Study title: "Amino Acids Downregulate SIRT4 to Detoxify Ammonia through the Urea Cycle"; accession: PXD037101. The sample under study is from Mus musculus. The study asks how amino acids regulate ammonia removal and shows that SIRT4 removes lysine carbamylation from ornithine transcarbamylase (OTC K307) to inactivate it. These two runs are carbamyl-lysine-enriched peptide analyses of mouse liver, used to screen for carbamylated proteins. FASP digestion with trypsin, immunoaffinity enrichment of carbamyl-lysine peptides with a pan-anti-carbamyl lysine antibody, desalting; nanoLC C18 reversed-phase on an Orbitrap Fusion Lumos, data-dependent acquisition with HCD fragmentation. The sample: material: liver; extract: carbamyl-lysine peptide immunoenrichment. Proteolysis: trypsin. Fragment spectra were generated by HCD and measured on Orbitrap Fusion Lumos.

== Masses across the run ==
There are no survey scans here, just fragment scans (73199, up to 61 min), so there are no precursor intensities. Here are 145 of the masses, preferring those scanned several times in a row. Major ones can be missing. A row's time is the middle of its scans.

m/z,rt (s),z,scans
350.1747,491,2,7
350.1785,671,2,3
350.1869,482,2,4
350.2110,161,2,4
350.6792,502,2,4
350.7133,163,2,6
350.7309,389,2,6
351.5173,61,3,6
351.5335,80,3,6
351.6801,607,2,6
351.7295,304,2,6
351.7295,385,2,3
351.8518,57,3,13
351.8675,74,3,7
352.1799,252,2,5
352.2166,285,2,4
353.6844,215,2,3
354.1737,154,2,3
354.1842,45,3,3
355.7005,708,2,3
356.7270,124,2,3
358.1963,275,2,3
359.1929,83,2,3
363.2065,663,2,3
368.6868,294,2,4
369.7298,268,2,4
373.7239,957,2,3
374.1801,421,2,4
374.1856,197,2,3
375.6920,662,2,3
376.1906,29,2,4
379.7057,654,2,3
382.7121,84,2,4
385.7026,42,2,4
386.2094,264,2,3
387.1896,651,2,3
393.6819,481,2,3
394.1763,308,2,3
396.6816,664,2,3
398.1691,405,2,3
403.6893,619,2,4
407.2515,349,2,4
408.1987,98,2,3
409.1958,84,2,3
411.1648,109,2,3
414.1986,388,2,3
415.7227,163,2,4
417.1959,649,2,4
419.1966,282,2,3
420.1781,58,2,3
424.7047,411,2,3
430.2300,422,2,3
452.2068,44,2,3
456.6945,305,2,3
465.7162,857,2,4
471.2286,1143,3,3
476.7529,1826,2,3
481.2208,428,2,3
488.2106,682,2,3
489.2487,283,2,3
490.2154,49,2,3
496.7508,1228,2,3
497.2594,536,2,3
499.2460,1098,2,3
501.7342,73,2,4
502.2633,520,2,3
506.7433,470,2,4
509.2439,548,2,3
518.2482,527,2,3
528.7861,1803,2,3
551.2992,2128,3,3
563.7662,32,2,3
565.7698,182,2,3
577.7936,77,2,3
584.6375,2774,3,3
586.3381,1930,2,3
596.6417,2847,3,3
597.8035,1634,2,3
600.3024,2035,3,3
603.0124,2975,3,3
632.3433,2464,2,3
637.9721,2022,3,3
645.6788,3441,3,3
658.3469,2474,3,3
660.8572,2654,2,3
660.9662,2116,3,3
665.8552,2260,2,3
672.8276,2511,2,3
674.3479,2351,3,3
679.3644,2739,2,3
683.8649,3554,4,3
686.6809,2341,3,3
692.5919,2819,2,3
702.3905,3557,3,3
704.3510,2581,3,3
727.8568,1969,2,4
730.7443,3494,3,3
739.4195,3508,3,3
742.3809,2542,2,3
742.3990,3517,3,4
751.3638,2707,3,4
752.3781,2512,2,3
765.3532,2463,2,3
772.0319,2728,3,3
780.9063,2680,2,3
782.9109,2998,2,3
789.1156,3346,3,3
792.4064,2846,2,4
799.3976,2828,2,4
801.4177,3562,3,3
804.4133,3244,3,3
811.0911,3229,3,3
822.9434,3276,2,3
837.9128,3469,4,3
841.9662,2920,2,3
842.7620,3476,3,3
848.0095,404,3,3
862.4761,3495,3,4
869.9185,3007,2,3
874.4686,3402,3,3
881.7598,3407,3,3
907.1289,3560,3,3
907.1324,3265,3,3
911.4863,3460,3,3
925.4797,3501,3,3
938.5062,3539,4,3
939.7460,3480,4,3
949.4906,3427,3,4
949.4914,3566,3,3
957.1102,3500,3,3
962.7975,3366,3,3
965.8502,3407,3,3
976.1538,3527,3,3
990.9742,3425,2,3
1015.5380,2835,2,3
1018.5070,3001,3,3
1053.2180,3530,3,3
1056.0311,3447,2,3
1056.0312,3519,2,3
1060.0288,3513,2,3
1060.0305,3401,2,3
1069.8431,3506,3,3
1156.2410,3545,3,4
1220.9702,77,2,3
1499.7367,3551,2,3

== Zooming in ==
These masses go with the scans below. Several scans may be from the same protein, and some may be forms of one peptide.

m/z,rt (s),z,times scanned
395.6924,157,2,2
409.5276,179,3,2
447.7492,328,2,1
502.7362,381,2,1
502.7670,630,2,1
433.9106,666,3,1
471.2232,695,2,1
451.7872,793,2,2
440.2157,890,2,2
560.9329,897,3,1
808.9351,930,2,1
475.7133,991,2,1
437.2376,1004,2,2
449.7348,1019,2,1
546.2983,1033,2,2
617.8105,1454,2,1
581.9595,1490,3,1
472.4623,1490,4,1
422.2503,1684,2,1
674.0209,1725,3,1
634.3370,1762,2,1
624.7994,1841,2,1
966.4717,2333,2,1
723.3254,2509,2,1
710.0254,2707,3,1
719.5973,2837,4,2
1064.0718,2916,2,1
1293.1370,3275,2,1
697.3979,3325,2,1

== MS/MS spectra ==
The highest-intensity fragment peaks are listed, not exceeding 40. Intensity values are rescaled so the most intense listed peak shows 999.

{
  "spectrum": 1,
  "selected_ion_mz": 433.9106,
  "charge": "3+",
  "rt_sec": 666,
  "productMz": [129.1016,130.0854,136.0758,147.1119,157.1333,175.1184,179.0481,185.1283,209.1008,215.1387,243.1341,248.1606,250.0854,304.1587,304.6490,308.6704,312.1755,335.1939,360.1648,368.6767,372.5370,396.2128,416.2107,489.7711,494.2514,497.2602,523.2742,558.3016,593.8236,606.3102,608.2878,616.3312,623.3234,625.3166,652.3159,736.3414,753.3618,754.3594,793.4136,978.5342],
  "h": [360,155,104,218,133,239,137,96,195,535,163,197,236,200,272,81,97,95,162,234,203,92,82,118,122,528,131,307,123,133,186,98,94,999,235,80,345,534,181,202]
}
Likeliest peptide: LAHK(cam)YRPETK, likely
Interpreted peaks: 129.1016: y(1)-H2O, 130.0854: y(1)-NH3, 136.0758: immonium Y, 147.1119: y(1), 157.1333: a(2), 185.1283: b(2), 248.1606: y(2), 372.5370: y(8)+++, 396.2128: y(9)+++, 489.7711: y(7)++, 558.3016: y(8)++, 593.8236: y(9)++, 793.4136: y(6), 978.5342: y(7)

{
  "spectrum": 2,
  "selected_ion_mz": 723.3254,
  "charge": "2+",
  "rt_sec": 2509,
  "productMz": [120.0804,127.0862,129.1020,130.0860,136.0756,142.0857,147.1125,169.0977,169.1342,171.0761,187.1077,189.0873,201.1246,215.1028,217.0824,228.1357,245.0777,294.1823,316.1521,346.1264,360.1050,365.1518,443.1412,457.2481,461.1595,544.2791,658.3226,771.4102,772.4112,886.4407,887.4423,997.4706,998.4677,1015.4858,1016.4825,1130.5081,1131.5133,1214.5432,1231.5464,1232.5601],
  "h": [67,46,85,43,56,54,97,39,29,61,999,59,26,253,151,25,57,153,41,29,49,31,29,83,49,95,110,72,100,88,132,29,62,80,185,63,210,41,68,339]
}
Likeliest peptide: DVTDEDLNSYFK, confident
Interpreted peaks: 120.0804: immonium F, 129.1020: y(1)-H2O, 130.0860: y(1)-NH3, 136.0756: immonium Y, 147.1125: y(1), 187.1077: a(2), 189.0873: TD-CO internal, 201.1246: VT internal, 215.1028: b(2), 217.0824: TD internal, 228.1357: LN internal, 245.0777: DE internal, 294.1823: y(2), 316.1521: b(3), 346.1264: TDE internal, 360.1050: DED internal, 457.2481: y(3), 544.2791: y(4), 658.3226: y(5), 771.4102: y(6), 886.4407: y(7), 997.4706: y(8)-H2O, 998.4677: y(8)-NH3, 1015.4858: y(8), 1130.5081: y(9), 1214.5432: y(10)-NH3, 1231.5464: y(10)

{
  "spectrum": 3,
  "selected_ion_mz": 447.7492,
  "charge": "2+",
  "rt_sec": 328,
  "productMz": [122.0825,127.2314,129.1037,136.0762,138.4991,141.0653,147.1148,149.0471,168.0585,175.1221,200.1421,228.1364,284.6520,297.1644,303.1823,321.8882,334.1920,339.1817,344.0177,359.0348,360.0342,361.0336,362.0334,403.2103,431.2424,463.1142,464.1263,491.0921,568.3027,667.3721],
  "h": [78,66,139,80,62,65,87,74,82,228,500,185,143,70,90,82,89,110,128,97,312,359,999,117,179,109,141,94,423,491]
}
Likeliest peptide: NIVHQQR, confident
Interpreted peaks: 175.1221: y(1), 200.1421: a(2), 228.1364: b(2), 284.6520: y(4)++, 303.1823: y(2), 334.1920: y(5)++, 431.2424: y(3), 568.3027: y(4), 667.3721: y(5)

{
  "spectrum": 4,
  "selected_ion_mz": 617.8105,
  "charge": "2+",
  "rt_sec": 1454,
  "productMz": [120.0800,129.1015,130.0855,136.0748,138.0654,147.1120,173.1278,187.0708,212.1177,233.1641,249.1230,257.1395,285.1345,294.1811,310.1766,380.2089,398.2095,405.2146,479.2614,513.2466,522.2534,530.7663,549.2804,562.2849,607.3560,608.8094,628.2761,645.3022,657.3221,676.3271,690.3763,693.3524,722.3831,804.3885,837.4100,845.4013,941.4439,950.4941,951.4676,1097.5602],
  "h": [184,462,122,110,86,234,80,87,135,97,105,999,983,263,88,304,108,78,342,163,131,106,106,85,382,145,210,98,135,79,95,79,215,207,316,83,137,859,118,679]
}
Likeliest peptide: HFLDDKGQFK, probable
Interpreted peaks: 120.0800: immonium F, 129.1015: y(1)-H2O, 130.0855: y(1)-NH3, 147.1120: y(1), 257.1395: a(2), 285.1345: b(2), 294.1811: y(2), 380.2089: b(3)-H2O, 405.2146: y(3)-NH3, 479.2614: y(4), 513.2466: b(4), 549.2804: y(9)++, 607.3560: y(5), 608.8094: parent-H2O++, 628.2761: b(5), 722.3831: y(6), 837.4100: y(7), 941.4439: b(8), 950.4941: y(8), 1097.5602: y(9)

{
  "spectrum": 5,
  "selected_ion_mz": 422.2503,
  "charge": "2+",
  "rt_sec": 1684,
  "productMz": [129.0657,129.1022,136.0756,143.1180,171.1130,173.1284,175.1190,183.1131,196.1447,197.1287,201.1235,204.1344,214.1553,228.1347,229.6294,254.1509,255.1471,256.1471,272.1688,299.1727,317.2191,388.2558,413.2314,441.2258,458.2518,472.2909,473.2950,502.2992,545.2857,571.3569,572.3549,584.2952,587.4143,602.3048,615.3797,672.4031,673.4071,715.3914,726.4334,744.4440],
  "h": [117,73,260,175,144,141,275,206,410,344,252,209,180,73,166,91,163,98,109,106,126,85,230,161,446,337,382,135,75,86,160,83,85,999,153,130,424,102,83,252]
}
Likeliest peptide: EVLNALGK, probable
Interpreted peaks: 129.1022: y(1)-H2O, 201.1235: a(2), 204.1344: y(2), 317.2191: y(3), 388.2558: y(4), 502.2992: y(5), 615.3797: y(6)

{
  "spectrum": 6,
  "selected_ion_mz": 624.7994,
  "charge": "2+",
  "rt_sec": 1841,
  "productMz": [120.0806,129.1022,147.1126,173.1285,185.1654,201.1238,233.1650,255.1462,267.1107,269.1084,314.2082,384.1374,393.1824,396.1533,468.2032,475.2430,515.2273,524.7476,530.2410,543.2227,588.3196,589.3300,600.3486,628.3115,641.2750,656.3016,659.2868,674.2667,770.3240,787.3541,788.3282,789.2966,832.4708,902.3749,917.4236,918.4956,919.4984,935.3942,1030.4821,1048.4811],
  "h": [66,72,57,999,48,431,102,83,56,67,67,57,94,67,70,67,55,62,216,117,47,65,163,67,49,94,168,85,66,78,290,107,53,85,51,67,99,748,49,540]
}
Likeliest peptide: SIIFEEHMDK, confident
Interpreted peaks: 120.0806: immonium F, 129.1022: y(1)-H2O, 147.1126: y(1), 173.1285: a(2), 201.1238: b(2), 267.1107: EH internal, 269.1084: HM internal, 314.2082: b(3), 384.1374: HMD internal, 393.1824: y(3), 396.1533: EEH internal, 468.2032: y(7)++, 524.7476: y(8)++, 530.2410: y(4), 543.2227: FEEH internal, 641.2750: y(5)-H2O, 659.2868: y(5), 770.3240: y(6)-H2O, 788.3282: y(6), 935.3942: y(7), 1030.4821: y(8)-H2O, 1048.4811: y(8)

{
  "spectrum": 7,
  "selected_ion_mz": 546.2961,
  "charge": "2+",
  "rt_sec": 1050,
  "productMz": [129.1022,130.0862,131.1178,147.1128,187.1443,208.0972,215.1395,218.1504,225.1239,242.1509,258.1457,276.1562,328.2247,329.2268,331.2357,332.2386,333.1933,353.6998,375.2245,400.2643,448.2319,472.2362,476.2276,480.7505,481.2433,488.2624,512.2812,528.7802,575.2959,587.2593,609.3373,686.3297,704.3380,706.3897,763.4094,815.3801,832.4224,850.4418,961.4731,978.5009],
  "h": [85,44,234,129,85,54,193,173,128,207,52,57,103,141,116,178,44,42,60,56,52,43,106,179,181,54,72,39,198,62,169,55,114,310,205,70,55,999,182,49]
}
Likeliest peptide: IQSGPPHVEK, confident
Interpreted peaks: 129.1022: y(1)-H2O, 130.0862: y(1)-NH3, 147.1128: y(1), 225.1239: b(2)-NH3, 242.1509: b(2), 258.1457: y(2)-H2O, 276.1562: y(2), 353.6998: y(6)++, 375.2245: y(3), 480.7505: y(9)-H2O++, 481.2433: y(9)-NH3++, 512.2812: y(4), 609.3373: y(5), 706.3897: y(6), 763.4094: y(7), 832.4224: y(8)-H2O, 850.4418: y(8), 961.4731: y(9)-NH3, 978.5009: y(9)

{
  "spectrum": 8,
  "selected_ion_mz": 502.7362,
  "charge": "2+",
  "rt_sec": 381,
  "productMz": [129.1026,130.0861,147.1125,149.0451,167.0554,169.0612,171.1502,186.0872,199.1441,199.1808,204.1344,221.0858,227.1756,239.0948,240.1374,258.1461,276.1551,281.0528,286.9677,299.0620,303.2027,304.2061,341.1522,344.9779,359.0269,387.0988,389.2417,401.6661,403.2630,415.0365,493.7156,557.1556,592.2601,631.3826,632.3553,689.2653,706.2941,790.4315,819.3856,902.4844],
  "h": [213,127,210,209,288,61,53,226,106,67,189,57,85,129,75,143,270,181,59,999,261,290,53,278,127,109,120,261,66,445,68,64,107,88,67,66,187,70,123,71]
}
Likeliest peptide: ANINSDNEK, confident
Interpreted peaks: 129.1026: y(1)-H2O, 130.0861: y(1)-NH3, 147.1125: y(1), 169.0612: b(2)-NH3, 186.0872: b(2), 258.1461: y(2)-H2O, 276.1551: y(2), 592.2601: y(5), 689.2653: y(6)-NH3, 706.2941: y(6), 819.3856: y(7)

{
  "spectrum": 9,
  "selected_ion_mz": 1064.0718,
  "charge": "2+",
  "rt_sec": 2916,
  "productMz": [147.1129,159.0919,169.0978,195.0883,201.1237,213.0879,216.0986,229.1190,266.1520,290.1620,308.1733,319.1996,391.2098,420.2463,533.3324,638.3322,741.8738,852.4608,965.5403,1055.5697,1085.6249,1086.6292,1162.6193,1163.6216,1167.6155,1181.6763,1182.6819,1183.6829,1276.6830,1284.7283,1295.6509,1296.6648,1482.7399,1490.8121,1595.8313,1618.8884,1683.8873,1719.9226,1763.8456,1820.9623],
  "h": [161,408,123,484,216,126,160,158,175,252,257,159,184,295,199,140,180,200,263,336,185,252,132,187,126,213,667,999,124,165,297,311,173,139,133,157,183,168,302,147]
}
Likeliest peptide: HGLTTGATLISDQWLLTTAK, confident
Interpreted peaks: 147.1129: y(1), 159.0919: immonium W, 195.0883: b(2), 201.1237: y(2)-NH3, 290.1620: b(3)-H2O, 308.1733: b(3), 319.1996: y(3), 391.2098: b(4)-H2O, 420.2463: y(4), 533.3324: y(5), 638.3322: b(7), 852.4608: b(9), 965.5403: b(10), 1055.5697: parent-NH3++, 1162.6193: y(10), 1163.6216: y(10) M+1, 1167.6155: b(12), 1295.6509: b(13), 1296.6648: b(13) M+1

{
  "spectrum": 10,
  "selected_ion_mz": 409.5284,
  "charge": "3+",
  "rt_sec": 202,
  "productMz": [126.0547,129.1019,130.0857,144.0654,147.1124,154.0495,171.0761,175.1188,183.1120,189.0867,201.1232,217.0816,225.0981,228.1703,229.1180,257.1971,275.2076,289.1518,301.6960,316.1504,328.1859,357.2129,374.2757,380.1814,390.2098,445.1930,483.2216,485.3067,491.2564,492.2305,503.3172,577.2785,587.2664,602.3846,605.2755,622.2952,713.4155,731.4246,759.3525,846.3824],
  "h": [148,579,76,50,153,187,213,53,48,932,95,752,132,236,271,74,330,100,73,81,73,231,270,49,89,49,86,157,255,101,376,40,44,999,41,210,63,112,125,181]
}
Likeliest peptide: SGVHSHMTNTR, confident
Interpreted peaks: 175.1188: y(1), 380.1814: y(6)++, 390.2098: y(3), 483.2216: y(8)-H2O++, 491.2564: y(4), 492.2305: y(8)++, 587.2664: b(6)-H2O, 605.2755: b(6), 622.2952: y(5), 759.3525: y(6), 846.3824: y(7)
Probable second peptide in the scan: SEVEVKK, 2+, precursor 409.74. Ions: 147.1124: y(1), 217.0816: b(2), 275.2076: y(2), 316.1504: b(3), 374.2757: y(3), 445.1930: b(4), 503.3172: y(4), 602.3846: y(5), 731.4246: y(6)

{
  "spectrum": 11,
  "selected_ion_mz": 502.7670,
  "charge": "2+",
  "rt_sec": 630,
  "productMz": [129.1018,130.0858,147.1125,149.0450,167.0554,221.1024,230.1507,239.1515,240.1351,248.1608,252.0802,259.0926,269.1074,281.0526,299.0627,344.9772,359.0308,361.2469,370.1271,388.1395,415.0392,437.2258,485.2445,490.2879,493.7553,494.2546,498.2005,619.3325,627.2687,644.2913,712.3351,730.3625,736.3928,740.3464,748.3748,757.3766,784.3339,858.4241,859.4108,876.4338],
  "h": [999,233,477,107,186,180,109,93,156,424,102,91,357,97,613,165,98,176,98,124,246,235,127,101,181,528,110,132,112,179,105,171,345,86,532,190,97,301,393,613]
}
Likeliest peptide: KQEEELTK, confident
Interpreted peaks: 129.1018: y(1)-H2O, 130.0858: y(1)-NH3, 147.1125: y(1), 230.1507: y(2)-H2O, 239.1515: b(2)-H2O, 240.1351: b(2)-NH3, 248.1608: y(2), 259.0926: EE internal, 361.2469: y(3), 370.1271: EEE-H2O internal, 388.1395: EEE internal, 490.2879: y(4), 494.2546: parent-NH3++, 619.3325: y(5), 627.2687: b(5)-NH3, 644.2913: b(5), 730.3625: y(6)-H2O, 740.3464: b(6)-NH3, 748.3748: y(6), 757.3766: b(6), 858.4241: b(7), 859.4108: y(7)-NH3, 876.4338: y(7)

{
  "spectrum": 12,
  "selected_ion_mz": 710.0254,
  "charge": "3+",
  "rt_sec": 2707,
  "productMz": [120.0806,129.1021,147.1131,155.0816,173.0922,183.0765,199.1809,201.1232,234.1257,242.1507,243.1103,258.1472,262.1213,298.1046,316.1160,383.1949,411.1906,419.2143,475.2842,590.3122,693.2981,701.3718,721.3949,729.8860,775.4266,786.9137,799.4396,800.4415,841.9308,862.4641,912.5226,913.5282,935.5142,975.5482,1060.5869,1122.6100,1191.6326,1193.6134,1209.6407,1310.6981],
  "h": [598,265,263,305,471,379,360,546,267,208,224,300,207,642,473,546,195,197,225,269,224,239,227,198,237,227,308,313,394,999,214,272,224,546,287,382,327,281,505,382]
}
Likeliest peptide: EADIQNFTSFISK(cam)DSIQK, likely
Interpreted peaks: 120.0806: immonium F, 129.1021: y(1)-H2O, 147.1131: y(1), 173.0922: a(2), 183.0765: b(2)-H2O, 201.1232: IS internal, 242.1507: IQ internal, 243.1103: QN internal, 258.1472: y(2)-NH3, 298.1046: b(3)-H2O, 316.1160: b(3), 411.1906: b(4)-H2O, 475.2842: y(4), 590.3122: y(5), 775.4266: y(6), 841.9308: y(14)-NH3++, 862.4641: y(7), 975.5482: y(8), 1122.6100: y(9), 1191.6326: y(10)-H2O, 1209.6407: y(10), 1310.6981: y(11)

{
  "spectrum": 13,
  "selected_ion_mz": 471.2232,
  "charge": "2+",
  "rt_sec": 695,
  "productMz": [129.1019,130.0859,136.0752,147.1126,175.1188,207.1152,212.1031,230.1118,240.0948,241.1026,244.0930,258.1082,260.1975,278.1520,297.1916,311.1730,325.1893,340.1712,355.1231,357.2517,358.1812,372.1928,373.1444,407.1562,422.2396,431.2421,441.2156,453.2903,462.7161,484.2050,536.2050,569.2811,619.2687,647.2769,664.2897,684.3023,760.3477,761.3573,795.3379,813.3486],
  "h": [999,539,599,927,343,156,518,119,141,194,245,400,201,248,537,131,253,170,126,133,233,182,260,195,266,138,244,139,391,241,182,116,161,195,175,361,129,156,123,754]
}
Likeliest peptide: KEDQYMK, confident
Interpreted peaks: 129.1019: y(1)-H2O, 130.0859: y(1)-NH3, 136.0752: immonium Y, 147.1126: y(1), 244.0930: DQ internal, 278.1520: y(2), 407.1562: DQY internal, 441.2156: y(3), 462.7161: parent-NH3++, 484.2050: b(4)-NH3, 569.2811: y(4), 647.2769: b(5)-NH3, 664.2897: b(5), 684.3023: y(5), 795.3379: b(6), 813.3486: y(6)

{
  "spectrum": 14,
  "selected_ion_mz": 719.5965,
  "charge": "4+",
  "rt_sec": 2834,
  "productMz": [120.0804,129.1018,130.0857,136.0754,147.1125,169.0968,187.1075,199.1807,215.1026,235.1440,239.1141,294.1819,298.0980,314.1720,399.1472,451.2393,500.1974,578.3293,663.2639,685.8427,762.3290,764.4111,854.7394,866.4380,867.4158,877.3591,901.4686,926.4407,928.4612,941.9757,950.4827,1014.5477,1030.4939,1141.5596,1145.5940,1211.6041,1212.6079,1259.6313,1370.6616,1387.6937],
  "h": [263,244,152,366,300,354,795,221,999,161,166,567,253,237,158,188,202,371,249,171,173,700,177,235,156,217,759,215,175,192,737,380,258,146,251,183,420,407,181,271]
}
Likeliest peptide: VDVYTTHC(cam)PAGTSVQNMLHWGQVFK, confident
Interpreted peaks: 120.0804: immonium F, 129.1018: y(1)-H2O, 130.0857: y(1)-NH3, 136.0754: immonium Y, 147.1125: y(1), 169.0968: PA internal, 187.1075: a(2), 215.1026: b(2), 239.1141: TH internal, 294.1819: y(2), 298.0980: HC(cam) internal, 314.1720: b(3), 399.1472: THC(cam) internal, 451.2393: y(7)++, 578.3293: y(5), 685.8427: y(11)-NH3++, 764.4111: y(6), 854.7394: y(22)+++, 866.4380: y(15)++, 901.4686: y(7), 941.9757: y(17)-NH3++, 950.4827: y(17)++, 1014.5477: y(8), 1030.4939: y(18)++, 1145.5940: y(9), 1259.6313: y(10), 1370.6616: y(11)-NH3, 1387.6937: y(11)

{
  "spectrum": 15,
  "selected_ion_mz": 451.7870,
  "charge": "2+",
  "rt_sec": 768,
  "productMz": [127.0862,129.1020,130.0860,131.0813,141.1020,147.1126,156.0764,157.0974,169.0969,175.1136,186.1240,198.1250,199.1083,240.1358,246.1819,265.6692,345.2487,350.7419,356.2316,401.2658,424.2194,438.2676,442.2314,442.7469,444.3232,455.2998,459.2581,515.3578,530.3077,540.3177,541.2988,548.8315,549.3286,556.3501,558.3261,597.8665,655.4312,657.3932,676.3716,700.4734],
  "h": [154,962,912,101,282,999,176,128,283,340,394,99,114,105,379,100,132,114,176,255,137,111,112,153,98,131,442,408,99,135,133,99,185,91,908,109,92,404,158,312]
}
Likeliest peptide: TTK(cam)AVVVK, probable
Interpreted peaks: 129.1020: y(1)-H2O, 130.0860: y(1)-NH3, 147.1126: y(1), 246.1819: y(2), 345.2487: y(3), 350.7419: y(6)++, 356.2316: K(cam)AV internal, 401.2658: y(7)++, 442.2314: b(4)-NH3, 444.3232: y(4), 455.2998: K(cam)AVV internal, 459.2581: b(4), 515.3578: y(5), 540.3177: b(5)-H2O, 541.2988: b(5)-NH3, 558.3261: b(5), 657.3932: b(6), 700.4734: y(6)

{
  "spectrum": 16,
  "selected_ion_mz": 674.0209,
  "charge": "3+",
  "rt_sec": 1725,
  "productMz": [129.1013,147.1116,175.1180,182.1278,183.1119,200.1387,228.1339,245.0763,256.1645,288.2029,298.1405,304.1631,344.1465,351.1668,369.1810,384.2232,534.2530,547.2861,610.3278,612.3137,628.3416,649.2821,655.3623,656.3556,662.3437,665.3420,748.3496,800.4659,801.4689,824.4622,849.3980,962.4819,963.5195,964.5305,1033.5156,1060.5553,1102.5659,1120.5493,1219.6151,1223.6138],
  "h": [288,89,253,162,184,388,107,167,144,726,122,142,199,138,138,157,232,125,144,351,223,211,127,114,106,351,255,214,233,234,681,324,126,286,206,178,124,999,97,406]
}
Likeliest peptide: VGVVDEVVPEDQVHSK(cam)AR, unlikely; alternatively VGVVDEVVPEDQVH(cam)SKAR, unlikely
Interpreted peaks (best match): 129.1013: a(2), 175.1180: y(1), 256.1645: b(3), 344.1465: VDE internal, 612.3137: y(10)++, 655.3623: y(5), 1120.5493: b(11)-H2O, 1223.6138: y(10)

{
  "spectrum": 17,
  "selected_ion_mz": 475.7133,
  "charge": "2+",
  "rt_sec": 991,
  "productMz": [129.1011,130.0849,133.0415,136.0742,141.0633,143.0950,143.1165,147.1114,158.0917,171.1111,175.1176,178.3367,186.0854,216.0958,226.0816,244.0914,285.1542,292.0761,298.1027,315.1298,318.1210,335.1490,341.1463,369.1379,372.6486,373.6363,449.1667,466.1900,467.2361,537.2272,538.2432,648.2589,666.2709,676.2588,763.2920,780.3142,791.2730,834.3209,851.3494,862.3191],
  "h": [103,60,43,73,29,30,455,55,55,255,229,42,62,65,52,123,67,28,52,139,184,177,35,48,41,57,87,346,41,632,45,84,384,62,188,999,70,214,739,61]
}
Likeliest peptide: VANEAMC(cam)R, confident
Interpreted peaks: 133.0415: immonium C(cam), 143.1165: a(2), 158.0917: y(1)-NH3, 171.1111: b(2), 175.1176: y(1), 186.0854: AN internal, 216.0958: NE-CO internal, 226.0816: NE-H2O internal, 244.0914: NE internal, 285.1542: b(3), 292.0761: MC(cam) internal, 315.1298: ANE internal, 318.1210: y(2)-NH3, 335.1490: y(2), 449.1667: y(3)-NH3, 466.1900: y(3), 537.2272: y(4), 648.2589: y(5)-H2O, 666.2709: y(5), 763.2920: y(6)-NH3, 780.3142: y(6), 834.3209: y(7)-NH3, 851.3494: y(7)

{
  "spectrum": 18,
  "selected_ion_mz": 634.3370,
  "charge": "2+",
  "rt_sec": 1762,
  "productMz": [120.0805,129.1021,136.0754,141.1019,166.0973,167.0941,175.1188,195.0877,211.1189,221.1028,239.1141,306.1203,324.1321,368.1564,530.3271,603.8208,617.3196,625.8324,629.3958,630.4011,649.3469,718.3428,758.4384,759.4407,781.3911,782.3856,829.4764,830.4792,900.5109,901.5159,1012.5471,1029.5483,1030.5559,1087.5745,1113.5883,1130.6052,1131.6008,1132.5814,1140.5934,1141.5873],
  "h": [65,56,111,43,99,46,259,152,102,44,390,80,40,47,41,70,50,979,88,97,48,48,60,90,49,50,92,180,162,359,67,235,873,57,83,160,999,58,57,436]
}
Likeliest peptide: HTEAAEVLLER, confident
Interpreted peaks: 175.1188: y(1), 211.1189: a(2), 221.1028: b(2)-H2O, 239.1141: b(2), 368.1564: b(3), 530.3271: y(4), 629.3958: y(5), 758.4384: y(6), 829.4764: y(7), 900.5109: y(8), 1029.5483: y(9), 1113.5883: y(10)-NH3, 1130.6052: y(10)

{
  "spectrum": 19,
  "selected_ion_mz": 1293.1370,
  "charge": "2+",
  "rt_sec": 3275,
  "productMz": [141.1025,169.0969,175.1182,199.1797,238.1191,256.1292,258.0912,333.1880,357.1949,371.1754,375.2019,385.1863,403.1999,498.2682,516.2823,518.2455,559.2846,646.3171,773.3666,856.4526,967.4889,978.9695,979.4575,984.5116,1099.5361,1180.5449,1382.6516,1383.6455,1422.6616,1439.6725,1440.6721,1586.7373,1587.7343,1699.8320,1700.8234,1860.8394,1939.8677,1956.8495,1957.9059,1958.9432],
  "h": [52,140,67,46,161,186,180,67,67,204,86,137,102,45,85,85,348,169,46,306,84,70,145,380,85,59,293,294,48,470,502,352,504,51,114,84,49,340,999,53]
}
Likeliest peptide: LLPASFPC(cam)IFGPGEDQPLSPEASR, confident
Interpreted peaks: 175.1182: y(1), 199.1797: a(2), 238.1191: PAS-H2O internal, 256.1292: PAS internal, 333.1880: y(3), 371.1754: PC(cam)I internal, 403.1999: PASF internal, 518.2455: FPC(cam)I internal, 559.2846: y(5), 646.3171: y(6), 856.4526: y(8), 967.4889: y(9)-NH3, 978.9695: y(18)++, 984.5116: y(9), 1099.5361: y(10), 1382.6516: y(13), 1383.6455: y(13) M+1, 1422.6616: y(14)-NH3, 1439.6725: y(14), 1440.6721: y(14) M+1, 1586.7373: y(15), 1587.7343: y(15) M+1, 1699.8320: y(16), 1939.8677: y(18)-NH3

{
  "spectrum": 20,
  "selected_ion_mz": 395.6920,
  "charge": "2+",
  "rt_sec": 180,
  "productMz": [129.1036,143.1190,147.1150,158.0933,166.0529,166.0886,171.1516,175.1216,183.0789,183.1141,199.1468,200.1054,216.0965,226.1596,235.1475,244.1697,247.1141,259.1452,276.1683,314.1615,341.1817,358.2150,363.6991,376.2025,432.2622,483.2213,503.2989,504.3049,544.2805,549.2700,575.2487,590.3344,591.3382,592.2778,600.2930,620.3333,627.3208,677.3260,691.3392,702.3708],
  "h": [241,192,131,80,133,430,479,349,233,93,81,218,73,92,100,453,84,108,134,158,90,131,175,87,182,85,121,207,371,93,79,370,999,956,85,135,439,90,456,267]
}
Likeliest peptide: VM(ox)ADNPK, probable
Interpreted peaks: 129.1036: y(1)-H2O, 147.1150: y(1), 183.1141: b(2)-CH4SO, 226.1596: y(2)-H2O, 244.1697: y(2), 247.1141: b(2), 358.2150: y(3), 363.6991: parent-CH4SO++, 544.2805: y(5), 627.3208: y(6)-CH4SO

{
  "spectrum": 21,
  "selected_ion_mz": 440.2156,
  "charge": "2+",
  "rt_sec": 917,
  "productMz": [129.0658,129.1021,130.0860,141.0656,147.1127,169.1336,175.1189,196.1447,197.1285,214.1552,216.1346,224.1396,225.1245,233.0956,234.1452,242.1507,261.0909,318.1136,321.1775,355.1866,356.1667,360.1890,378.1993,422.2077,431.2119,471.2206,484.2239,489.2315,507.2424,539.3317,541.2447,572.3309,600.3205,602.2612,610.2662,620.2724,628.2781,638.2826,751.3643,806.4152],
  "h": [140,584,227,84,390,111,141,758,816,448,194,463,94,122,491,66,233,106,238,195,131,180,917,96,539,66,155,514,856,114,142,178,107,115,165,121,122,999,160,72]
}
Likeliest peptide: QLMEGSSK, confident
Interpreted peaks: 129.1021: y(1)-H2O, 130.0860: y(1)-NH3, 147.1127: y(1), 214.1552: a(2), 216.1346: y(2)-H2O, 224.1396: b(2)-H2O, 225.1245: b(2)-NH3, 233.0956: ME-CO internal, 234.1452: y(2), 242.1507: b(2), 261.0909: ME internal, 318.1136: MEG internal, 321.1775: y(3), 356.1667: b(3)-NH3, 360.1890: y(4)-H2O, 378.1993: y(4), 431.2119: parent-H2O++, 484.2239: b(4)-H2O, 489.2315: y(5)-H2O, 507.2424: y(5), 541.2447: b(5)-H2O, 620.2724: y(6)-H2O, 628.2781: b(6)-H2O, 638.2826: y(6), 751.3643: y(7)

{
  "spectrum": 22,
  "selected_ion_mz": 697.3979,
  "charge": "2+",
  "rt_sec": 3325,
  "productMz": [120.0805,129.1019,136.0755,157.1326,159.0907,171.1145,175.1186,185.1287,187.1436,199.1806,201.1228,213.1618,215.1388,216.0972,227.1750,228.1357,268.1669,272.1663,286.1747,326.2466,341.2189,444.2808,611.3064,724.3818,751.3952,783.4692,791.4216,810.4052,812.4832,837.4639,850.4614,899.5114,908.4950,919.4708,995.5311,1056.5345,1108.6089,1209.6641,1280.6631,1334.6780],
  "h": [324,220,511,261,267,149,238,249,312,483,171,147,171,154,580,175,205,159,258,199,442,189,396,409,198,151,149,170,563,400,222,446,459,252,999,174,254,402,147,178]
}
Likeliest peptide: AITLSALIYC(cam)LR, confident
Interpreted peaks: 136.0755: immonium Y, 157.1326: a(2), 175.1186: y(1), 185.1287: b(2), 187.1436: IT-CO internal, 199.1806: LI-CO internal, 201.1228: LS internal, 215.1388: IT internal, 227.1750: LI internal, 268.1669: b(3)-H2O, 286.1747: b(3), 611.3064: y(4), 724.3818: y(5), 837.4639: y(6), 908.4950: y(7), 995.5311: y(8), 1108.6089: y(9), 1209.6641: y(10)

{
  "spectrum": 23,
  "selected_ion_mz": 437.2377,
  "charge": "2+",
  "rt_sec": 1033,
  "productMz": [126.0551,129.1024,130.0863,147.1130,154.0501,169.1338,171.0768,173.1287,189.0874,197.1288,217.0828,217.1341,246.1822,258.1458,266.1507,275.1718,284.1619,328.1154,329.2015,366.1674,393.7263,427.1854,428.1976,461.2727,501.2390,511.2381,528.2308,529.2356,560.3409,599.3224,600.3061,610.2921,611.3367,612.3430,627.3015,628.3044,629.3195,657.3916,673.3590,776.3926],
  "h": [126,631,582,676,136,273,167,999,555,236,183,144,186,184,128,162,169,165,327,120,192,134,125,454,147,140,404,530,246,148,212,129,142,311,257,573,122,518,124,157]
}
Likeliest peptide: SEPVSVQK, confident
Interpreted peaks: 129.1024: y(1)-H2O, 130.0863: y(1)-NH3, 147.1130: y(1), 189.0874: a(2), 217.0828: b(2), 258.1458: y(2)-NH3, 266.1507: PVS-H2O internal, 275.1718: y(2), 284.1619: PVS internal, 329.2015: y(6)++, 393.7263: y(7)++, 461.2727: y(4), 560.3409: y(5), 657.3916: y(6)

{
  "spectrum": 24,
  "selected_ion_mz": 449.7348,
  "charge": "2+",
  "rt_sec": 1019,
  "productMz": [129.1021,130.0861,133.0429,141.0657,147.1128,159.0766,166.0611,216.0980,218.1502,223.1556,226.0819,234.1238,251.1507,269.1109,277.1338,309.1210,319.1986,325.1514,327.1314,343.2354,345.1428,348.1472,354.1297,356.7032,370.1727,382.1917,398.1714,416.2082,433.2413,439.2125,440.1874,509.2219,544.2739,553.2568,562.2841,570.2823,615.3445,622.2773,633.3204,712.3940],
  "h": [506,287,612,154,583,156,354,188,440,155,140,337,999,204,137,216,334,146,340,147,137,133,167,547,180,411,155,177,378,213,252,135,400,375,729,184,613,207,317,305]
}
Likeliest peptide: GEPGAGSPVK, probable
Interpreted peaks: 129.1021: y(1)-H2O, 130.0861: y(1)-NH3, 147.1128: y(1), 159.0766: a(2), 216.0980: AGS internal, 343.2354: y(3), 356.7032: y(8)++, 370.1727: PGAGS internal, 615.3445: y(7), 712.3940: y(8)

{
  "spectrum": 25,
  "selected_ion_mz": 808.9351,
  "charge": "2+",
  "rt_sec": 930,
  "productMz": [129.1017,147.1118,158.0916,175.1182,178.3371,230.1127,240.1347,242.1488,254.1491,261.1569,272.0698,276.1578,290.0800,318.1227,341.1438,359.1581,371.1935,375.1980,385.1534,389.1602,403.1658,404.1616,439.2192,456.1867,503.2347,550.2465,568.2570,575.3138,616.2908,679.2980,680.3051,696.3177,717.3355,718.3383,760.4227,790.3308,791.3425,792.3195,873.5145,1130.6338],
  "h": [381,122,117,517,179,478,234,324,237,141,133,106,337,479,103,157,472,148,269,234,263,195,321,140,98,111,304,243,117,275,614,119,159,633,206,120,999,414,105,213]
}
Likeliest peptide: TQEKEQIK(cam)SLNNK, probable
Interpreted peaks: 129.1017: y(1)-H2O, 147.1118: y(1), 230.1127: b(2), 261.1569: y(2), 341.1438: b(3)-H2O, 359.1581: b(3), 375.1980: y(3), 575.3138: y(5), 616.2908: b(5), 760.4227: y(6), 873.5145: y(7), 1130.6338: y(9)

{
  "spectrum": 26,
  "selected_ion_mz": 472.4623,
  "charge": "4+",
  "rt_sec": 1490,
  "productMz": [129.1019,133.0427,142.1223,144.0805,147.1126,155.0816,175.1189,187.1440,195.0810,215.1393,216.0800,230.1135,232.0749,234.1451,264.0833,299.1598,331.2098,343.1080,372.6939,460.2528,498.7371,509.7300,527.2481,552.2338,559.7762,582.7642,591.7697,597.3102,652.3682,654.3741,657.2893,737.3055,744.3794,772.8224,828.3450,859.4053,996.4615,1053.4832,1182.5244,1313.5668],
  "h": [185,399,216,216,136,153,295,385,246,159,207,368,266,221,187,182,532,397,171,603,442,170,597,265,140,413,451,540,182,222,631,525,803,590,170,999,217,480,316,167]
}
Likeliest peptide: ITQAC(cam)MEGHDFHEGVR, confident
Interpreted peaks: 133.0427: immonium C(cam), 175.1189: y(1), 187.1440: a(2), 215.1393: b(2), 230.1135: TQ internal, 232.0749: AC(cam) internal, 299.1598: y(5)++, 331.2098: y(3), 372.6939: y(6)++, 460.2528: y(4), 498.7371: y(8)++, 527.2481: y(9)++, 582.7642: y(10)-H2O++, 591.7697: y(10)++, 597.3102: y(5), 657.2893: y(11)++, 737.3055: y(12)++, 744.3794: y(6), 772.8224: y(13)++, 828.3450: y(14)-NH3++, 859.4053: y(7), 996.4615: y(8), 1053.4832: y(9), 1182.5244: y(10), 1313.5668: y(11)

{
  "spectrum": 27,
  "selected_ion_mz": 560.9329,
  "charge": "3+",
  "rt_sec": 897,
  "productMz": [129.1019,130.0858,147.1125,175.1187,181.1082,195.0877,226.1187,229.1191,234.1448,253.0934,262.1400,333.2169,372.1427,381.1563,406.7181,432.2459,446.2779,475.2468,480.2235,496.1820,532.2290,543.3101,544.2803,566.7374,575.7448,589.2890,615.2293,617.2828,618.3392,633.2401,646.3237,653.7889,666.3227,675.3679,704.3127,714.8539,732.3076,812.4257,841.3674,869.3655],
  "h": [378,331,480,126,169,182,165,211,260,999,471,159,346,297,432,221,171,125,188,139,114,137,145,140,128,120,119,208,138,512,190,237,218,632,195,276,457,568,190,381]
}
Likeliest peptide: HDHGADVHHGSVGLDK, confident
Interpreted peaks: 129.1019: y(1)-H2O, 130.0858: y(1)-NH3, 147.1125: y(1), 195.0877: HG internal, 229.1191: LD internal, 253.0934: b(2), 262.1400: y(2), 372.1427: b(3)-H2O, 406.7181: y(8)++, 432.2459: y(4), 475.2468: y(9)++, 532.2290: b(10)++, 566.7374: b(11)-H2O++, 575.7448: b(11)++, 615.2293: b(6)-H2O, 633.2401: b(6), 646.3237: y(13)++, 653.7889: b(13)++, 675.3679: y(7), 704.3127: a(7), 714.8539: y(14)++, 732.3076: b(7), 812.4257: y(8), 841.3674: a(8), 869.3655: b(8)

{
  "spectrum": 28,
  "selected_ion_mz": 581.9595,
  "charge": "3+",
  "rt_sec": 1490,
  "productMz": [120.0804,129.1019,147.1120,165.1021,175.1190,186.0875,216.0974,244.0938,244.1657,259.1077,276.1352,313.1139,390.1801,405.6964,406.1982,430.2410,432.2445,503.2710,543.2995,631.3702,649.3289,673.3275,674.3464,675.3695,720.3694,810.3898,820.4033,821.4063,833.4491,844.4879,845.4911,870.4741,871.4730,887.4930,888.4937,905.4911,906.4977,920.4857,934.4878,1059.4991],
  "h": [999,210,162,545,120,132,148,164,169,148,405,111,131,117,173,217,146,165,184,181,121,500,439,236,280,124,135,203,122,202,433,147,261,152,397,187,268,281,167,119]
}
Likeliest peptide: RAFQPYGLHGGEPGTR picked at isotope +1, possible; alternatively RAFQ(deam)PYGLHGGEPGTR, unlikely
Interpreted peaks (best match): 120.0804: immonium F, 175.1190: y(1), 244.0938: GGE internal, 405.6964: y(8)++, 406.1982: y(8)++ M+1, 430.2410: y(4), 503.2710: b(4), 673.3275: y(7), 810.3898: y(8), 820.4033: b(7), 821.4063: b(7) M+1

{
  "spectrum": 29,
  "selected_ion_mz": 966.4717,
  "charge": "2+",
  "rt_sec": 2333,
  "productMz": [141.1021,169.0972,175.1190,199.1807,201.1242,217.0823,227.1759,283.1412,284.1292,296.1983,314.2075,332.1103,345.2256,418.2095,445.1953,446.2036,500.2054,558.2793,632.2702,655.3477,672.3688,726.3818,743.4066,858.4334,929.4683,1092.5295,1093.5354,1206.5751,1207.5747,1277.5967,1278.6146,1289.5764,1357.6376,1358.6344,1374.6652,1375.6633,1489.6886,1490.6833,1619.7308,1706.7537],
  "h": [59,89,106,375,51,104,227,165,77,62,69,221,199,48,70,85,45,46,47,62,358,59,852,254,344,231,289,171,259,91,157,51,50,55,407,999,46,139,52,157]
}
Likeliest peptide: LLSEDPANYADAPTEGIR, confident
Interpreted peaks: 141.1021: PA-CO internal, 169.0972: PA internal, 175.1190: y(1), 199.1807: a(2), 201.1242: LS internal, 217.0823: SE internal, 227.1759: b(2), 283.1412: PAN internal, 296.1983: b(3)-H2O, 314.2075: b(3), 332.1103: SED internal, 345.2256: y(3), 445.1953: LSED internal, 446.2036: PANY internal, 558.2793: b(5), 632.2702: PANYAD internal, 655.3477: y(6)-NH3, 672.3688: y(6), 726.3818: y(7)-NH3, 743.4066: y(7), 858.4334: y(8), 929.4683: y(9), 1092.5295: y(10), 1093.5354: y(10) M+1, 1206.5751: y(11), 1277.5967: y(12), 1357.6376: b(13), 1358.6344: b(13) M+1, 1374.6652: y(13), 1489.6886: y(14)

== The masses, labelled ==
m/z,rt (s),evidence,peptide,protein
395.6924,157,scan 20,VM(ox)ADNPK,Eci1
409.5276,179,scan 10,SGVHSHMTNTR,Oplah
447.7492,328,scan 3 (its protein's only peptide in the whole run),NIVHQQR,Fchsd2 (rests on one peptide)
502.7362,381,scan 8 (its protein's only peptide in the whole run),ANINSDNEK,Dhx36 (rests on one peptide)
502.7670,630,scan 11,KQEEELTK,Ubxn4
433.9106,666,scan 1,LAHK(cam)YRPETK (uncertain),"Rpl7a, if the peptide is right"
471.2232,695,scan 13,KEDQYMK,Blvra
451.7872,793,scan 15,TTK(cam)AVVVK,Krt8 (or a close relative)
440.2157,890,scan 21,QLMEGSSK,Hibch
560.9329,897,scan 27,HDHGADVHHGSVGLDK,Mcfd2
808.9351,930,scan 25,TQEKEQIK(cam)SLNNK,Krt8 (or a close relative)
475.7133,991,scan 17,VANEAMC(cam)R,Oplah
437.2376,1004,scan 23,SEPVSVQK,Pdlim5
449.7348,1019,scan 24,GEPGAGSPVK,Oplah
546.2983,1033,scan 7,IQSGPPHVEK,Oplah
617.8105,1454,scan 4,HFLDDKGQFK,Cyp2a5 (or a close relative)
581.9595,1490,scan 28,RAFQPYGLHGGEPGTR picked at isotope +1 (only a guess),"Oplah, if the peptide is right"
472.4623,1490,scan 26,ITQAC(cam)MEGHDFHEGVR,Hibch
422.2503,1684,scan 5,EVLNALGK,Maoa
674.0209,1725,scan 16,VGVVDEVVPEDQVHSK(cam)AR (only a guess),"Eci1, if the peptide is right"
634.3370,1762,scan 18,HTEAAEVLLER,Hibch
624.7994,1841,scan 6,SIIFEEHMDK,Hibch
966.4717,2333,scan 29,LLSEDPANYADAPTEGIR,Oplah
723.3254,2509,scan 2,DVTDEDLNSYFK,Hibch
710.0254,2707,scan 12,EADIQNFTSFISK(cam)DSIQK (uncertain),"Eci1, if the peptide is right"
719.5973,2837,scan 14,VDVYTTHC(cam)PAGTSVQNMLHWGQVFK,Lipa
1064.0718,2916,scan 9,HGLTTGATLISDQWLLTTAK,Hp
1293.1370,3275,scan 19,LLPASFPC(cam)IFGPGEDQPLSPEASR,Oplah
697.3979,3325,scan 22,AITLSALIYC(cam)LR,Oplah

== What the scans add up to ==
- Scans 2, 6, 18, 21 and 26: 5 peptides of 3-hydroxyisobutyryl-CoA hydrolase, mitochondrial (Hibch, Q8QZS1). These scans cover residues 31-41, 257-266, 312-319, 331-346 and 365-376 of its 385 residues.
- Scans 7, 10, 17, 19, 22, 24 and 29: 7 peptides of 5-oxoprolinase (Oplah, Q8K010). These scans cover residues 35-52, 145-154, 401-424, 460-467, 652-661, 1029-1040 and 1134-1144 of its 1288 residues. Scan 28 may belong here too.
- Scans 15 and 25: 2 peptides of Keratin, type II cytoskeletal 8 (Krt8, P11679). These scans cover residues 95-107 and 464-471 of its 490 residues.